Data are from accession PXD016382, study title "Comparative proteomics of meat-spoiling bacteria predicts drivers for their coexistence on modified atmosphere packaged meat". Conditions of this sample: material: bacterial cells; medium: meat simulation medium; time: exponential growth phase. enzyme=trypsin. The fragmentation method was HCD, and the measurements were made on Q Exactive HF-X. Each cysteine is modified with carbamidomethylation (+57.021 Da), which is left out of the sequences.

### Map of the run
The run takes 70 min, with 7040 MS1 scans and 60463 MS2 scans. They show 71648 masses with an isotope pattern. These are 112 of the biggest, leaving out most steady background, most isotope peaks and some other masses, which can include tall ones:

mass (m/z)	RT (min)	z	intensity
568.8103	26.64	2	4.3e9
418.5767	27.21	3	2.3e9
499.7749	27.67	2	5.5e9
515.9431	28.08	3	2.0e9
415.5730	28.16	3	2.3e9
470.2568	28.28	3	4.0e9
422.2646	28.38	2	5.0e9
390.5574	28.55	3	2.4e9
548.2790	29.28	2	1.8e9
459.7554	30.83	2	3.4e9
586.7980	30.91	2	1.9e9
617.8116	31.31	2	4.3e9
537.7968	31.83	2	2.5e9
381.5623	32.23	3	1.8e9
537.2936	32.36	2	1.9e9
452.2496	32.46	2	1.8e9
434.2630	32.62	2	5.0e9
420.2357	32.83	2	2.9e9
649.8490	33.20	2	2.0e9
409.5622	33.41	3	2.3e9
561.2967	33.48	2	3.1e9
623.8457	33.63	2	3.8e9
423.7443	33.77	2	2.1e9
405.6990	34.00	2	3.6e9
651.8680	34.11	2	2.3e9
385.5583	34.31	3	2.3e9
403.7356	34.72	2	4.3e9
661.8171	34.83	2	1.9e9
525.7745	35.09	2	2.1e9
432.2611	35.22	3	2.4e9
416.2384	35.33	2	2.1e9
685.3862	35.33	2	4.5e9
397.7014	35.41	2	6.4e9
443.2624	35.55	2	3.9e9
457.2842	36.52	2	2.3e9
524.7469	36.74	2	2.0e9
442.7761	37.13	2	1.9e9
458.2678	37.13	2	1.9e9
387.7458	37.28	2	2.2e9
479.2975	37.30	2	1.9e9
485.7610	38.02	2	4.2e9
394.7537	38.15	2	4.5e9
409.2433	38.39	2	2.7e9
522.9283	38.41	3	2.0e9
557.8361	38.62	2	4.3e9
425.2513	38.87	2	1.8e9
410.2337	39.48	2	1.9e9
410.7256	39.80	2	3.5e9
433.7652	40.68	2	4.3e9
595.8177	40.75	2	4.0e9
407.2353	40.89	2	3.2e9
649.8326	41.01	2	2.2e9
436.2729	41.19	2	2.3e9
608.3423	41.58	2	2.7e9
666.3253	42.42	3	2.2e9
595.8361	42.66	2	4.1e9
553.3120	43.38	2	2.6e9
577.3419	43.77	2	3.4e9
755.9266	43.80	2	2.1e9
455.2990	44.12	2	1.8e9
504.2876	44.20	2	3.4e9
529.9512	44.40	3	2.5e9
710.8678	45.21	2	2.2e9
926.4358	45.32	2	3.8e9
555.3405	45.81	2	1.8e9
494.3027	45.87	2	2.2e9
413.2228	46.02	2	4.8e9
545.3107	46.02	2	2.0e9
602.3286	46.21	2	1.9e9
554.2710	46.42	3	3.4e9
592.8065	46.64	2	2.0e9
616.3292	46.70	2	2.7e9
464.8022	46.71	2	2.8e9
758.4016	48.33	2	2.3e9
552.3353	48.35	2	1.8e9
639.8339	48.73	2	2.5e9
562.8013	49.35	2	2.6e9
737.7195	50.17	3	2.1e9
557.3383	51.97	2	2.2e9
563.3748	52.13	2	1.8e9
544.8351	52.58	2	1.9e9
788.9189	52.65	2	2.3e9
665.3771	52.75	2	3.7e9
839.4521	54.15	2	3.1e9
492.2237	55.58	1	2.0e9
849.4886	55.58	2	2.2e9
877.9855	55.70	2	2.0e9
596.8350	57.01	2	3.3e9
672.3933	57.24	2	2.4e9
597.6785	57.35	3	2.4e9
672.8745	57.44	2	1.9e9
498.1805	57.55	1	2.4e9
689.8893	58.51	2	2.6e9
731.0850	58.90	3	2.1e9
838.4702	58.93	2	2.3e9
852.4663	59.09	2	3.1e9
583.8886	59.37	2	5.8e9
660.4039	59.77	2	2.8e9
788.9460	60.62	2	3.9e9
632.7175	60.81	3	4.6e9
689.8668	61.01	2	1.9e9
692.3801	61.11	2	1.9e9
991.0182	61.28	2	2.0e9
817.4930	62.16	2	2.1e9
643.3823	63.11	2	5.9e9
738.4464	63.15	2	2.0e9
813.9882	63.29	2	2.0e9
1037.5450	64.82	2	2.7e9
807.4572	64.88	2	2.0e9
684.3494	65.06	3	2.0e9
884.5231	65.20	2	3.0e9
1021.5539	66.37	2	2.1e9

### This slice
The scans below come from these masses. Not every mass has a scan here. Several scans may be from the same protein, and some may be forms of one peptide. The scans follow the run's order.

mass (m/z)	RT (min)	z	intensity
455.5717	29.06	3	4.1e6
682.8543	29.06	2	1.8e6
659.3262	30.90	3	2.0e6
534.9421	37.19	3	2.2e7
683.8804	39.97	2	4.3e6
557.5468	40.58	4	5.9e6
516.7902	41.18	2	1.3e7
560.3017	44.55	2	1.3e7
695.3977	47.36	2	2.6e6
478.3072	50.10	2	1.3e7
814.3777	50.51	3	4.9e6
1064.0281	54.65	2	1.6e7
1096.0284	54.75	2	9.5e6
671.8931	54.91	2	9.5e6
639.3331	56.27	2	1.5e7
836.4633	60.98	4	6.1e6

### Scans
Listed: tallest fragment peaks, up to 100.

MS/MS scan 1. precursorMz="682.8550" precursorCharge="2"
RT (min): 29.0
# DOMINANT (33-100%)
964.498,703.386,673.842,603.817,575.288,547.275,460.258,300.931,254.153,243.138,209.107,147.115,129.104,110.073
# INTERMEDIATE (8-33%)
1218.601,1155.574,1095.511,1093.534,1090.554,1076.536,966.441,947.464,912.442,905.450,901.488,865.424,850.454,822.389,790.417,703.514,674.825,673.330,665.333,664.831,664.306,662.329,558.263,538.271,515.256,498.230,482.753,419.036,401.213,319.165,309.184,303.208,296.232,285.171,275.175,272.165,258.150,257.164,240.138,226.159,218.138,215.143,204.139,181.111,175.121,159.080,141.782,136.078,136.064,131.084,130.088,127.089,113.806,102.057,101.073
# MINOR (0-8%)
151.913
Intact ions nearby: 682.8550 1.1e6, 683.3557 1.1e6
Sequence: GTLENFKN(+0.98)GQQK
ID confidence: 99%
Next best: none close
Protein: Acyl esterase (CNY62_05980, A0A1D2M052)
Peak labels: 147.115 y1, 275.175 y2, 460.258 y4, 575.288 y5, 703.386 y6, 850.454 y7, 964.498 y8, 482.753 y8²⁺, 1093.534 y9, 547.275 y9²⁺, 603.817 y10²⁺, 159.080 b2, 272.165 b3, 401.213 b4, 515.256 b5, 662.329 b6, 790.417 b7, 905.450 b8, 1218.601 b11, 129.104 y1-H2O, 130.088 y1-NH3, 257.164 y2-H2O, 258.150 y2-NH3, 558.263 y5-NH3, 947.464 y8-NH3, 538.271 y9-H2O²⁺, 254.153 b3-H2O, 498.230 b5-NH3, 131.084 a2, 673.842 precursor-H2O²⁺, 215.143 int(TL), 243.138 int(LE), 101.073 imm Q, 102.057 imm E

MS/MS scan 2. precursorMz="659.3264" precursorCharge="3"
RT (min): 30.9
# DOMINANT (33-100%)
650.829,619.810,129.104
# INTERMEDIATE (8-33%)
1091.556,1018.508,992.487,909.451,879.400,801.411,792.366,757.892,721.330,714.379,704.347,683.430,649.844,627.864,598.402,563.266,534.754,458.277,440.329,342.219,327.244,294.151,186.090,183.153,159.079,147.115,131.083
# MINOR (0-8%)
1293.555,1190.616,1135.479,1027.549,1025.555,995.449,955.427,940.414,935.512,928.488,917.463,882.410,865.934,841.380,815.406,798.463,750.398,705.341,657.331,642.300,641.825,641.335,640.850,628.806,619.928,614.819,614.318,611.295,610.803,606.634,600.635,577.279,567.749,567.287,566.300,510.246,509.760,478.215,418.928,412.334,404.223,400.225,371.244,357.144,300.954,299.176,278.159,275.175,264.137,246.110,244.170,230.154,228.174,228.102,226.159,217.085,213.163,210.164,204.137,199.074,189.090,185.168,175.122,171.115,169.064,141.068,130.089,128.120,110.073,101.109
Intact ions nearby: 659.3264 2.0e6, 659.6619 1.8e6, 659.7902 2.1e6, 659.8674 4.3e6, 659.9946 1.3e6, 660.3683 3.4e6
Sequence: SASESSLSYEHDPKSPVR
ID confidence: 99%
Next best: none close
Protein: Acyl esterase (CNY62_05980, A0A1D2M052)
Peak labels: 175.122 y1, 371.244 y3, 458.277 y4, 683.430 y6, 342.219 y6²⁺, 798.463 y7, 935.512 y8, 614.318 y10²⁺, 714.379 y12²⁺, 757.892 y13²⁺, 801.411 y14²⁺, 865.934 y15²⁺, 909.451 y16²⁺, 606.634 y16³⁺, 159.079 b2, 246.110 b3, 141.068 b2-H2O, 228.102 b3-H2O, 357.144 b4-H2O, 131.083 a2, 101.109 imm K, 110.073 imm H, 614.819 y10²⁺ 13C
Likely also present: KVVISAPASGDM(+15.99)K, 2+, precursor 659.86. Ions: 147.115 y1, 228.174 b2, 294.151 y2, 327.244 b3, 440.329 b4, 598.402 b6, 721.330 y7, 792.366 y8, 879.400 y9, 992.487 y10, 1091.556 y11

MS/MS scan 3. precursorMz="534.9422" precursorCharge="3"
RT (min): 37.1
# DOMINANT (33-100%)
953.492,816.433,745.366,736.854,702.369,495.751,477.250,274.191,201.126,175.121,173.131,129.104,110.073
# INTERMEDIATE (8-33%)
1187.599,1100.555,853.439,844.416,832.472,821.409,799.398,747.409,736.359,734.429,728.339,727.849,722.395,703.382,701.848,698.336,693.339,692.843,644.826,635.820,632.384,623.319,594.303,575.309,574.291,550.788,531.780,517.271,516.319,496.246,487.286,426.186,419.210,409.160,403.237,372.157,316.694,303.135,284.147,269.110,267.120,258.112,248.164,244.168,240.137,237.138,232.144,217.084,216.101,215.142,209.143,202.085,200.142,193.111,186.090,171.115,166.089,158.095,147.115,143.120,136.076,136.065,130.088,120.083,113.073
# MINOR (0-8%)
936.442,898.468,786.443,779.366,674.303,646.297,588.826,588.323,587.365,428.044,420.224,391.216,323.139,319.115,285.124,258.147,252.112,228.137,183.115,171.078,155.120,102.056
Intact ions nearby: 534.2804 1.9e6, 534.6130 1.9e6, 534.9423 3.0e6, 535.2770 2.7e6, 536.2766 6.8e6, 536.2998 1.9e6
Sequence: ISNTSFHNGEIEVR
ID confidence: 99%
Next best: none close
Protein: 3-keto-disaccharide hydrolase domain-containing protein (CNY62_00800, A0A291KJ21)
Peak labels: 175.121 y1, 274.191 y2, 403.237 y3, 516.319 y4, 816.433 y7, 953.492 y8, 477.250 y8²⁺, 1100.555 y9, 550.788 y9²⁺, 1187.599 y10, 594.303 y10²⁺, 644.826 y11²⁺, 701.848 y12²⁺, 745.366 y13²⁺, 201.126 b2, 158.095 y1-NH3, 799.398 y7-NH3, 635.820 y11-H2O²⁺, 692.843 y12-H2O²⁺, 693.339 y12-NH3²⁺, 736.359 y13-H2O²⁺, 736.854 y13-NH3²⁺, 183.115 b2-H2O, 173.131 a2, 202.085 int(SN), 216.101 int(NT), 252.112 int(HN), 285.124 int(SNT-H2O), 303.135 int(SNT), 102.056 imm E, 110.073 imm H, 120.083 imm F

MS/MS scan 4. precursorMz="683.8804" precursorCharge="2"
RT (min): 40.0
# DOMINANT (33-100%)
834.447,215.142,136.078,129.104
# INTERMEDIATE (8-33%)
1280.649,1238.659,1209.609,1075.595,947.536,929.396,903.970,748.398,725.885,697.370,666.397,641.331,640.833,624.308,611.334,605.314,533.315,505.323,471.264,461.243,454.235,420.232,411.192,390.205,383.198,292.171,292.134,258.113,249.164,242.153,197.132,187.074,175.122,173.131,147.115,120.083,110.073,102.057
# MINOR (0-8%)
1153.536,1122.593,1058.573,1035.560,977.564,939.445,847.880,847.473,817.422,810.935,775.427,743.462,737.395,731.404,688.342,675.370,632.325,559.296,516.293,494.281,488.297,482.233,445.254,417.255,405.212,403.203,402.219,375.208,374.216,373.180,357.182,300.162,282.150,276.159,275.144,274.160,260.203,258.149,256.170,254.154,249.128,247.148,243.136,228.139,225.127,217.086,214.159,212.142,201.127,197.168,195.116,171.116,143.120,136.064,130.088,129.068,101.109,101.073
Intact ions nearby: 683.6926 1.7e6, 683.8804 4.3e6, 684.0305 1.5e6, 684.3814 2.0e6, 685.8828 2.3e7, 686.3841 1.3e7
Sequence: KYQIPIYANEK
ID confidence: 99%
Next best: none close
Protein: Putative hydrolase, walJ (BTBSAS_50035, A0A2X0RMB4)
Peak labels: 147.115 y1, 276.159 y2, 390.205 y3, 461.243 y4, 624.308 y5, 737.395 y6, 834.447 y7, 947.536 y8, 1075.595 y9, 1238.659 y10, 292.171 b2, 420.232 b3, 533.315 b4, 743.462 b6, 977.564 b8, 129.104 y1-H2O, 130.088 y1-NH3, 258.149 y2-H2O, 373.180 y3-NH3, 817.422 y7-NH3, 1058.573 y9-NH3, 274.160 b2-H2O, 275.144 b2-NH3, 402.219 b3-H2O, 403.203 b3-NH3, 516.293 b4-NH3, 445.254 b7-NH3²⁺, 101.109 a1, 505.323 a4, 675.370 precursor-NH3²⁺, 374.216 int(PIY), 559.296 int(PIYAN), 688.342 int(PIYANE), 101.073 imm Q, 102.057 imm E, 136.078 imm Y

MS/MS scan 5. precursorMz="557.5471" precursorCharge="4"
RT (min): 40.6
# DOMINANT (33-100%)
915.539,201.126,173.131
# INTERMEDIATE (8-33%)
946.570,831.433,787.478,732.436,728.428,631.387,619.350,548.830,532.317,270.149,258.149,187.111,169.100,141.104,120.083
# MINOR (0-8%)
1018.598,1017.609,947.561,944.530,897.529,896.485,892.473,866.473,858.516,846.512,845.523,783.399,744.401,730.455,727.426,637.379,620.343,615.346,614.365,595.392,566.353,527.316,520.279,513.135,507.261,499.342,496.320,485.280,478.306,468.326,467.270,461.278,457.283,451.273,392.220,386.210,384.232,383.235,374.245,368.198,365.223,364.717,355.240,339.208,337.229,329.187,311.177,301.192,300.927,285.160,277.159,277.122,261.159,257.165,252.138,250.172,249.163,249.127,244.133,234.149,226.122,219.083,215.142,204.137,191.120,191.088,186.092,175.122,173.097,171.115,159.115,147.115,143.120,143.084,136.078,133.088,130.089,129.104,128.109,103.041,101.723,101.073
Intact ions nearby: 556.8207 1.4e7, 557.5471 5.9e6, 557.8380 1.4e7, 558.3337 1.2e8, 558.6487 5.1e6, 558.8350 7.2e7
Sequence: FEAFYVRPTNGQTTDPVRK via the M+1 peak
ID confidence: 70%
Next best: another sequence or form (30%)
Protein: 3-keto-disaccharide hydrolase domain-containing protein (CNY62_00800, A0A291KJ21), if the peptide is right
Peak labels: 147.115 y1, 499.342 y4, 250.172 y4²⁺, 614.365 y5, 944.530 y8, 866.473 y15²⁺, 277.122 b2, 129.104 y1-H2O, 130.089 y1-NH3, 249.127 a2, 101.073 imm Q, 120.083 imm F, 136.078 imm Y

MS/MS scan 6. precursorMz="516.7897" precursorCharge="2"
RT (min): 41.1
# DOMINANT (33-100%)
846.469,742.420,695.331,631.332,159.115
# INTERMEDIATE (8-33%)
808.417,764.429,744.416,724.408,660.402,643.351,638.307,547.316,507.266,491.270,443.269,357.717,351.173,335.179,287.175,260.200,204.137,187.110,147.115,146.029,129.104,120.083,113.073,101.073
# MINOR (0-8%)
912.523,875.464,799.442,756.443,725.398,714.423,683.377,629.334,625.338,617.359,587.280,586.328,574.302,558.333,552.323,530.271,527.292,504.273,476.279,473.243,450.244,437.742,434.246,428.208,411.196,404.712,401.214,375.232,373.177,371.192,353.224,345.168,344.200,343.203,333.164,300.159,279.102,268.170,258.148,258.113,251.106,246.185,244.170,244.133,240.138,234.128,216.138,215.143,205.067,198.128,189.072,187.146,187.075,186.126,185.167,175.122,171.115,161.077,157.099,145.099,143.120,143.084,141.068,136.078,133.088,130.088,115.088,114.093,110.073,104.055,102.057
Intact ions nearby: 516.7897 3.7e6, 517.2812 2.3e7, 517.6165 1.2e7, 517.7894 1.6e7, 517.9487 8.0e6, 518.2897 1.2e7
Sequence: SVGEIATDLK
ID confidence: 99%
Next best: none close
Protein: Putative hydrolase, walJ (BTBSAS_50035, A0A2X0RMB4)
Peak labels: 147.115 y1, 260.200 y2, 375.232 y3, 476.279 y4, 547.316 y5, 660.402 y6, 846.469 y8, 187.110 b2, 244.133 b3, 373.177 b4, 129.104 y1-H2O, 130.088 y1-NH3, 159.115 a2, 216.138 a3, 300.159 int(GEI), 102.057 imm E
Likely also present: SKQEIGVIGM(+15.99)GVMGK, 3+, precursor 517.28. Ions: 204.137 y2, 335.179 y3, 344.200 b3, 434.246 y4, 473.243 b4, 491.270 y5, 586.328 b5, 638.307 y6, 643.351 b6, 695.331 y7, 742.420 b7, 808.417 y8, 912.523 b9

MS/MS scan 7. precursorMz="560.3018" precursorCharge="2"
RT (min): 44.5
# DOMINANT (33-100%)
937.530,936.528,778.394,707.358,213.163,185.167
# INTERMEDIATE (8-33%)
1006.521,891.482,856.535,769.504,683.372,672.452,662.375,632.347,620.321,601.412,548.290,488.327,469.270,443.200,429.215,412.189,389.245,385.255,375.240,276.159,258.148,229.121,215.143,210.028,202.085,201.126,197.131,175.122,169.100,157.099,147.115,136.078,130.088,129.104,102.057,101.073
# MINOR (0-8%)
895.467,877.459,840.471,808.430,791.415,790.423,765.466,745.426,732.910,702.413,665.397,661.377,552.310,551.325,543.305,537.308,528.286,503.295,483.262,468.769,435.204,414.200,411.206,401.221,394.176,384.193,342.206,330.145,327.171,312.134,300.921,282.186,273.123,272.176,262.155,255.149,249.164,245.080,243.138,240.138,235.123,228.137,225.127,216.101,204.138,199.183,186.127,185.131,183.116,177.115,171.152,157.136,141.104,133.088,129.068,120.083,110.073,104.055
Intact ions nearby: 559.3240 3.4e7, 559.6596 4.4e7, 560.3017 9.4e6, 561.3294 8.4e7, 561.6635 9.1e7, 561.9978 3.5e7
Sequence: LDIASSNFPR
ID confidence: 99%
Next best: none close
Protein: Acyl esterase (CNY62_05980, A0A1D2M052)
Peak labels: 175.122 y1, 272.176 y2, 620.321 y5, 707.358 y6, 778.394 y7, 891.482 y8, 1006.521 y9, 229.121 b2, 342.206 b3, 255.149 y2-NH3, 201.126 a2, 120.083 imm F

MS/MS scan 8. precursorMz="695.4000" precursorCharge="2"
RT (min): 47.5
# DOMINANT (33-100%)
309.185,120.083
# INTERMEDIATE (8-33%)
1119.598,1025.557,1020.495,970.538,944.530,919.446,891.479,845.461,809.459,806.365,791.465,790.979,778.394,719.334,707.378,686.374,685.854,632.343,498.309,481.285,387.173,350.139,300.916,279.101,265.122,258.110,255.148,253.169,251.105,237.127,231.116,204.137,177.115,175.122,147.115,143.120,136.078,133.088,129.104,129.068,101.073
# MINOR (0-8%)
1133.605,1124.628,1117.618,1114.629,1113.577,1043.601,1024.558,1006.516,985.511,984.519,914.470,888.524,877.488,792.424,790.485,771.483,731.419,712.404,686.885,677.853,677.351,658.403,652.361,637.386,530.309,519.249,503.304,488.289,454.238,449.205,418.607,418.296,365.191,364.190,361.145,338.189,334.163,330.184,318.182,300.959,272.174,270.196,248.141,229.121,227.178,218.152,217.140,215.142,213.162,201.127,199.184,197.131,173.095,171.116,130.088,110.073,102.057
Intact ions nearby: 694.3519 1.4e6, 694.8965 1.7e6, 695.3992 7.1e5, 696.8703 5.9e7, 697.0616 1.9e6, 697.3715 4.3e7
Sequence: LRLDIASSNFPR via the M+1 peak
ID confidence: 99%
Next best: none close
Protein: Acyl esterase (CNY62_05980, A0A1D2M052)
Peak labels: 175.122 y1, 272.174 y2, 778.394 y7, 891.479 y8, 1006.516 y9, 1119.598 y10, 270.196 b2, 498.309 b4, 970.538 b9, 1117.618 b10, 255.148 y2-NH3, 253.169 b2-NH3, 481.285 b4-NH3, 686.374 precursor-NH3²⁺, 120.083 imm F

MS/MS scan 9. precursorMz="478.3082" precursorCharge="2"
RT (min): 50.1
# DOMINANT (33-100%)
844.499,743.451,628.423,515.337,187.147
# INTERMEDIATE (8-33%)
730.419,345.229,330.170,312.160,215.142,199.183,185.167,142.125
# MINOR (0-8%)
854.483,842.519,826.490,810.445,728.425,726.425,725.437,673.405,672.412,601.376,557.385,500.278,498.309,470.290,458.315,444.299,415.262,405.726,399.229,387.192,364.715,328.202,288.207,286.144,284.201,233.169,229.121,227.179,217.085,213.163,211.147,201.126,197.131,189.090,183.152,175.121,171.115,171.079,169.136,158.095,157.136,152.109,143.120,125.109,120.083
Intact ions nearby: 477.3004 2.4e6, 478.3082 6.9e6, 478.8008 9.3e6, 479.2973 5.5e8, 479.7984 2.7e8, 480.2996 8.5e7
Sequence: IVADLVLGR
ID confidence: 98%
Next best: none close
Protein: D-amino acid oxidase (dadA, A0A2X0QJ37)
Peak labels: 175.121 y1, 345.229 y3, 444.299 y4, 557.385 y5, 672.412 y6, 743.451 y7, 842.519 y8, 213.163 b2, 284.201 b3, 399.229 b4, 158.095 y1-NH3, 328.202 y3-NH3, 725.437 y7-H2O, 726.425 y7-NH3, 185.167 a2, 286.144 int(VAD)
Likely also present: LTDLGLGLR, 2+, precursor 479.30. Ions: 215.142 b2, 288.207 y2, 330.170 b3, 458.315 y4, 500.278 b5, 515.337 y5, 628.423 y6, 844.499 y8

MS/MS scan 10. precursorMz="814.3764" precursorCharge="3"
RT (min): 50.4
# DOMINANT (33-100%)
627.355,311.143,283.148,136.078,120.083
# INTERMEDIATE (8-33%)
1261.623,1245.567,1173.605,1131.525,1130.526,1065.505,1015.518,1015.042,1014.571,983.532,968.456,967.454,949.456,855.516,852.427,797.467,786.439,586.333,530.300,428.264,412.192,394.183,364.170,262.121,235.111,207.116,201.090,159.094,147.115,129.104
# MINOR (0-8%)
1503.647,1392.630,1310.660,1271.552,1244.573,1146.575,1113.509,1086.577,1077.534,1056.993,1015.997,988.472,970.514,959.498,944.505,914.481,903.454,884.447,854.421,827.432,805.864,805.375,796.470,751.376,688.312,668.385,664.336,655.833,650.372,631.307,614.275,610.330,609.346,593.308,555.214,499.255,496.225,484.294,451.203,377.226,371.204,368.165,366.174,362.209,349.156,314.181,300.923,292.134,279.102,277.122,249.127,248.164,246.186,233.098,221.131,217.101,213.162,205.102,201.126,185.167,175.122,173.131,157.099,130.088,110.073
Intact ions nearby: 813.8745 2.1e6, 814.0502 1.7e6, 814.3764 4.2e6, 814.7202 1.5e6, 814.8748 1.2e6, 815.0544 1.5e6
Sequence: YFTMGTNEWHSATTWPPANTK via the M+1 peak
ID confidence: 90%
Next best: none close
Protein: Acyl esterase (CNY62_05980, A0A1D2M052)
Peak labels: 147.115 y1, 248.164 y2, 362.209 y3, 530.300 y5, 627.355 y6, 314.181 y6²⁺, 914.481 y8, 1086.577 y10, 1173.605 y11, 1310.660 y12, 655.833 y12²⁺, 949.456 y17²⁺, 1065.505 y19²⁺, 311.143 b2, 412.192 b3, 129.104 y1-H2O, 130.088 y1-NH3, 609.346 y6-H2O, 610.330 y6-NH3, 1056.993 y19-NH3²⁺, 1130.526 y20-NH3²⁺, 394.183 b3-H2O, 283.148 a2, 205.102 int(TM-CO), 221.131 int(FT-CO), 233.098 int(TM), 249.127 int(FT), 110.073 imm H, 120.083 imm F, 136.078 imm Y, 159.094 imm W

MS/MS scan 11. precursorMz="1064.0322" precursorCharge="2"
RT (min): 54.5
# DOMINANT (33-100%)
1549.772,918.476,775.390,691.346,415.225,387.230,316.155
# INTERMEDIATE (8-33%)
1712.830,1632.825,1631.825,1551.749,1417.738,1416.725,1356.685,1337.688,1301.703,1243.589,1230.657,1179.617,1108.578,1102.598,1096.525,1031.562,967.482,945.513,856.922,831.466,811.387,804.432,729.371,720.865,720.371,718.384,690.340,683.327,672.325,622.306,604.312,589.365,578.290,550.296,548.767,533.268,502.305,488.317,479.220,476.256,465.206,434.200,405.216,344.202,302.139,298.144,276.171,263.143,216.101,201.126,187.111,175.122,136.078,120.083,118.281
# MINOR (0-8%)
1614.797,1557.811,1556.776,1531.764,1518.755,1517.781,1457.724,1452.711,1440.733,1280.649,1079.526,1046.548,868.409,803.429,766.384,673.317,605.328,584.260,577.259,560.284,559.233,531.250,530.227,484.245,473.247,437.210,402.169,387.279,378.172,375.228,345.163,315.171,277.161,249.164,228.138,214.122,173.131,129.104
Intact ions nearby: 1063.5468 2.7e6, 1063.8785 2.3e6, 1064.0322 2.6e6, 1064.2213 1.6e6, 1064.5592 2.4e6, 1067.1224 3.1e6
Sequence: LSDVYPDGTAYNLTDDIVR
ID confidence: 99%
Next best: none close
Protein: Acyl esterase (CNY62_05980, A0A1D2M052)
Peak labels: 175.122 y1, 387.279 y3, 502.305 y4, 718.384 y6, 831.466 y7, 945.513 y8, 1108.578 y9, 1179.617 y10, 1337.688 y12, 1452.711 y13, 1549.772 y14, 775.390 y14²⁺, 1712.830 y15, 856.922 y15²⁺, 201.126 b2, 316.155 b3, 415.225 b4, 578.290 b5, 1531.764 y14-H2O, 766.384 y14-H2O²⁺, 298.144 b3-H2O, 560.284 b5-H2O, 173.131 a2, 387.230 a4, 550.296 a5, 302.139 int(SDV), 378.172 int(DVY), 465.206 int(SDVY), 136.078 imm Y
Likely also present: M(+15.99)IEHGVQGVEFITVNTDAQALNLSQAETR, 3+, precursor 1063.21. Ions: 276.171 y2, 405.216 y3, 476.256 y4, 584.260 b5, 604.312 y5, 683.327 b6, 691.346 y6, 804.432 y7, 811.387 b7, 868.409 b8, 918.476 y8, 967.482 b9, 1031.562 y9, 1096.525 b10, 1102.598 y10, 1230.657 y11, 1243.589 b11, 1301.703 y12, 1356.685 b12, 1416.725 y13, 1457.724 b13, 1517.781 y14, 1631.825 y15

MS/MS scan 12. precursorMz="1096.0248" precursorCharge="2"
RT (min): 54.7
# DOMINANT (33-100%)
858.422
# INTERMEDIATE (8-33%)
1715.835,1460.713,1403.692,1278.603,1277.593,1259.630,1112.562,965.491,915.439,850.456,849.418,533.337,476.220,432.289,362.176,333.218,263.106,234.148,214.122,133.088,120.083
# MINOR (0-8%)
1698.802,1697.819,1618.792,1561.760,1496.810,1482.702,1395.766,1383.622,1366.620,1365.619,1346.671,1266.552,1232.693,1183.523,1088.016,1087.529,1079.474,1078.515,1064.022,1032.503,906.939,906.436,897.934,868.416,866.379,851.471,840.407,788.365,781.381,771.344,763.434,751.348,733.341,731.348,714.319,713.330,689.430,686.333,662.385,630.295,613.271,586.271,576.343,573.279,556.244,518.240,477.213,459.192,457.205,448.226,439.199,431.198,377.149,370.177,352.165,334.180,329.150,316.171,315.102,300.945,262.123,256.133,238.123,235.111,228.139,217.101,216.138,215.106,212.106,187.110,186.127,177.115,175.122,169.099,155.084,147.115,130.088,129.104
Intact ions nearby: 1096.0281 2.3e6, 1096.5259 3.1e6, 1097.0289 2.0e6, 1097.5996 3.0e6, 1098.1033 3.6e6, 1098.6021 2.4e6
Sequence: FDVNPGTGGSFFDSTETVVSK
ID confidence: 99%
Next best: none close
Protein: Acyl esterase (CNY62_05980, A0A1D2M052)
Peak labels: 147.115 y1, 234.148 y2, 333.218 y3, 432.289 y4, 533.337 y5, 662.385 y6, 763.434 y7, 850.456 y8, 965.491 y9, 1112.562 y10, 1259.630 y11, 1346.671 y12, 1403.692 y13, 1460.713 y14, 1561.760 y15, 781.381 y15²⁺, 1618.792 y16, 1715.835 y17, 858.422 y17²⁺, 915.439 y18²⁺, 263.106 b2, 362.176 b3, 476.220 b4, 573.279 b5, 630.295 b6, 731.348 b7, 788.365 b8, 129.104 y1-H2O, 130.088 y1-NH3, 216.138 y2-H2O, 1697.819 y17-H2O, 1698.802 y17-NH3, 849.418 y17-H2O²⁺, 906.436 y18-H2O²⁺, 906.939 y18-NH3²⁺, 459.192 b4-NH3, 556.244 b5-NH3, 613.271 b6-NH3, 713.330 b7-H2O, 714.319 b7-NH3, 771.344 b8-NH3, 235.111 a2, 334.180 a3, 448.226 a4, 1087.529 precursor-NH3²⁺, 155.084 int(PG), 169.099 int(VS-H2O), 186.127 int(VN-CO), 187.110 int(VS), 212.106 int(NP), 214.122 int(VN), 215.106 int(DV), 238.123 int(PGT-H2O), 256.133 int(PGT), 329.150 int(DVN), 370.177 int(NPGT), 120.083 imm F

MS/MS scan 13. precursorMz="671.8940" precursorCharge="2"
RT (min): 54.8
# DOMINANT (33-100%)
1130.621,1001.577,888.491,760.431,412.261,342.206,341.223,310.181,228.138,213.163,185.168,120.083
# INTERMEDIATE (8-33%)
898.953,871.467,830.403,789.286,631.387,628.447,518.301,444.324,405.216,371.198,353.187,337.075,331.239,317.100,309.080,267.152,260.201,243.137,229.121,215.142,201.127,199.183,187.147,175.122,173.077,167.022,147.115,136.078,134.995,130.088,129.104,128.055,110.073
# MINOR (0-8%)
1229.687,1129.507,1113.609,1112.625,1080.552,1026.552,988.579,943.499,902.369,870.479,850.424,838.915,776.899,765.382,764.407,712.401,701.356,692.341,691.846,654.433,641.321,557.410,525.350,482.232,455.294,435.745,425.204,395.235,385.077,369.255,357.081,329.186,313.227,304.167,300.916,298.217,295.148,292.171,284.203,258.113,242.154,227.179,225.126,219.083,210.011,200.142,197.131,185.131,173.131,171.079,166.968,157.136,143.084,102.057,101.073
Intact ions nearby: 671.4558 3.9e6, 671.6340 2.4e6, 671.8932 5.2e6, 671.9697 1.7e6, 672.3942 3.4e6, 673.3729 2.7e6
Sequence: IVELQEIITER
ID confidence: 99%
Next best: none close
Protein: D-amino acid oxidase (dadA, A0A2X0QJ37)
Peak labels: 175.122 y1, 304.167 y2, 405.216 y3, 518.301 y4, 631.387 y5, 760.431 y6, 888.491 y7, 1001.577 y8, 1130.621 y9, 1229.687 y10, 213.163 b2, 342.206 b3, 455.294 b4, 712.401 b6, 870.479 y7-H2O, 871.467 y7-NH3, 435.745 y7-H2O²⁺, 185.168 a2, 353.187 int(ELQ-H2O), 371.198 int(ELQ), 101.073 imm Q, 102.057 imm E

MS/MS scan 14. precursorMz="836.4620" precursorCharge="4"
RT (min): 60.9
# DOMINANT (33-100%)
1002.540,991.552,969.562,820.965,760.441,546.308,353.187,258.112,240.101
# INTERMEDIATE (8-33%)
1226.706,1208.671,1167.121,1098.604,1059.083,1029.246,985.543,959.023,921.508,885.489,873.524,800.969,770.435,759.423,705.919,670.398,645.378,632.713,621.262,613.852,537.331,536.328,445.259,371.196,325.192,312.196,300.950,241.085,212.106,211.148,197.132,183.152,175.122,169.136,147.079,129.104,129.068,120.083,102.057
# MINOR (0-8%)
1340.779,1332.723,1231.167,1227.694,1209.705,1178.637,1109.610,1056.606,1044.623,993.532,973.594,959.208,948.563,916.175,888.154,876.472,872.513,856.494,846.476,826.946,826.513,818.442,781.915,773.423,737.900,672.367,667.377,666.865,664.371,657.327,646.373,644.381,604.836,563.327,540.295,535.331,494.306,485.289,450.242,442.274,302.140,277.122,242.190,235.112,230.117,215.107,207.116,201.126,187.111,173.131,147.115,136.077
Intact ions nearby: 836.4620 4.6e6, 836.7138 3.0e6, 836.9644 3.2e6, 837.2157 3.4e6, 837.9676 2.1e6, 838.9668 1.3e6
Sequence: EQLPITSLKDTLSFETEALKEPLNVTGNVR
ID confidence: 99%
Next best: none close
Protein: Acyl esterase (CNY62_05980, A0A1D2M052)
Peak labels: 175.122 y1, 445.259 y4, 546.308 y5, 645.378 y6, 759.423 y7, 872.513 y8, 969.562 y9, 485.289 y9²⁺, 1098.604 y10, 1226.706 y11, 613.852 y11²⁺, 670.398 y12²⁺, 705.919 y13²⁺, 770.435 y14²⁺, 820.965 y15²⁺, 885.489 y16²⁺, 959.023 y17²⁺, 1002.540 y18²⁺, 1059.083 y19²⁺, 1109.610 y20²⁺, 1167.121 y21²⁺, 1231.167 y22²⁺, 921.508 y25³⁺, 959.208 y26³⁺, 991.552 y27³⁺, 1029.246 y28³⁺, 258.112 b2, 371.196 b3, 993.532 y18-H2O²⁺, 240.101 b2-H2O, 241.085 b2-NH3, 353.187 b3-H2O, 450.242 b4-H2O, 563.327 b5-H2O, 664.371 b6-H2O, 1208.671 b11-H2O, 604.836 b11-H2O²⁺, 1178.637 b21-H2O²⁺, 102.057 a1, 230.117 a2, 173.131 int(SL-CO), 183.152 int(LP-CO), 201.126 int(SL), 207.116 int(SF-CO), 211.148 int(LP), 235.112 int(SF), 242.190 int(LK), 277.122 int(FE), 302.140 int(TEA), 312.196 int(PIT), 325.192 int(PLN), 442.274 int(EALK), 120.083 imm F

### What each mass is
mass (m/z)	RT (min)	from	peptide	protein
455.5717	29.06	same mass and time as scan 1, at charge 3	GTLENFKN(+0.98)GQQK	Acyl esterase (A0A1D2M052)
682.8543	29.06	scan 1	GTLENFKN(+0.98)GQQK	Acyl esterase (A0A1D2M052)
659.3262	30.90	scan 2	SASESSLSYEHDPKSPVR	Acyl esterase (A0A1D2M052)
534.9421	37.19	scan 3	ISNTSFHNGEIEVR	3-keto-disaccharide hydrolase domain-containing protein (A0A291KJ21)
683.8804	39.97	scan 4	KYQIPIYANEK	Putative hydrolase, walJ (A0A2X0RMB4)
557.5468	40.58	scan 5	FEAFYVRPTNGQTTDPVRK via the M+1 peak (uncertain)	3-keto-disaccharide hydrolase domain-containing protein (A0A291KJ21), if the peptide is right
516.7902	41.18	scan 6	SVGEIATDLK	Putative hydrolase, walJ (A0A2X0RMB4)
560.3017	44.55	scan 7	LDIASSNFPR	Acyl esterase (A0A1D2M052)
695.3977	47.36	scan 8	LRLDIASSNFPR via the M+1 peak	Acyl esterase (A0A1D2M052)
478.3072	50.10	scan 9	IVADLVLGR	dadA
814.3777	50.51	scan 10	YFTMGTNEWHSATTWPPANTK via the M+1 peak	Acyl esterase (A0A1D2M052)
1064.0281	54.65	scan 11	LSDVYPDGTAYNLTDDIVR	Acyl esterase (A0A1D2M052)
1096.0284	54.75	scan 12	FDVNPGTGGSFFDSTETVVSK	Acyl esterase (A0A1D2M052)
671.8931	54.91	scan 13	IVELQEIITER	dadA
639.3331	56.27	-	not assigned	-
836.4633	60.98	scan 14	EQLPITSLKDTLSFETEALKEPLNVTGNVR	Acyl esterase (A0A1D2M052)

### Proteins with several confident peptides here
- Scans 1, 2, 7, 8, 10, 11, 12 and 14: 8 peptides of Acyl esterase (CNY62_05980, A0A1D2M052). These scans cover residues 259-270, 328-348, 364-381, 399-428, 446-464 and 493-525 of its 545 residues.
- Scans 4 and 6: 2 peptides of Putative hydrolase, walJ (BTBSAS_50035, A0A2X0RMB4). These scans cover residues 89-99 and 107-116 of its 284 residues.
- Scans 9 and 13: 2 peptides of D-amino acid oxidase (dadA, A0A2X0QJ37). These scans cover residues 101-111 and 344-352 of its 371 residues.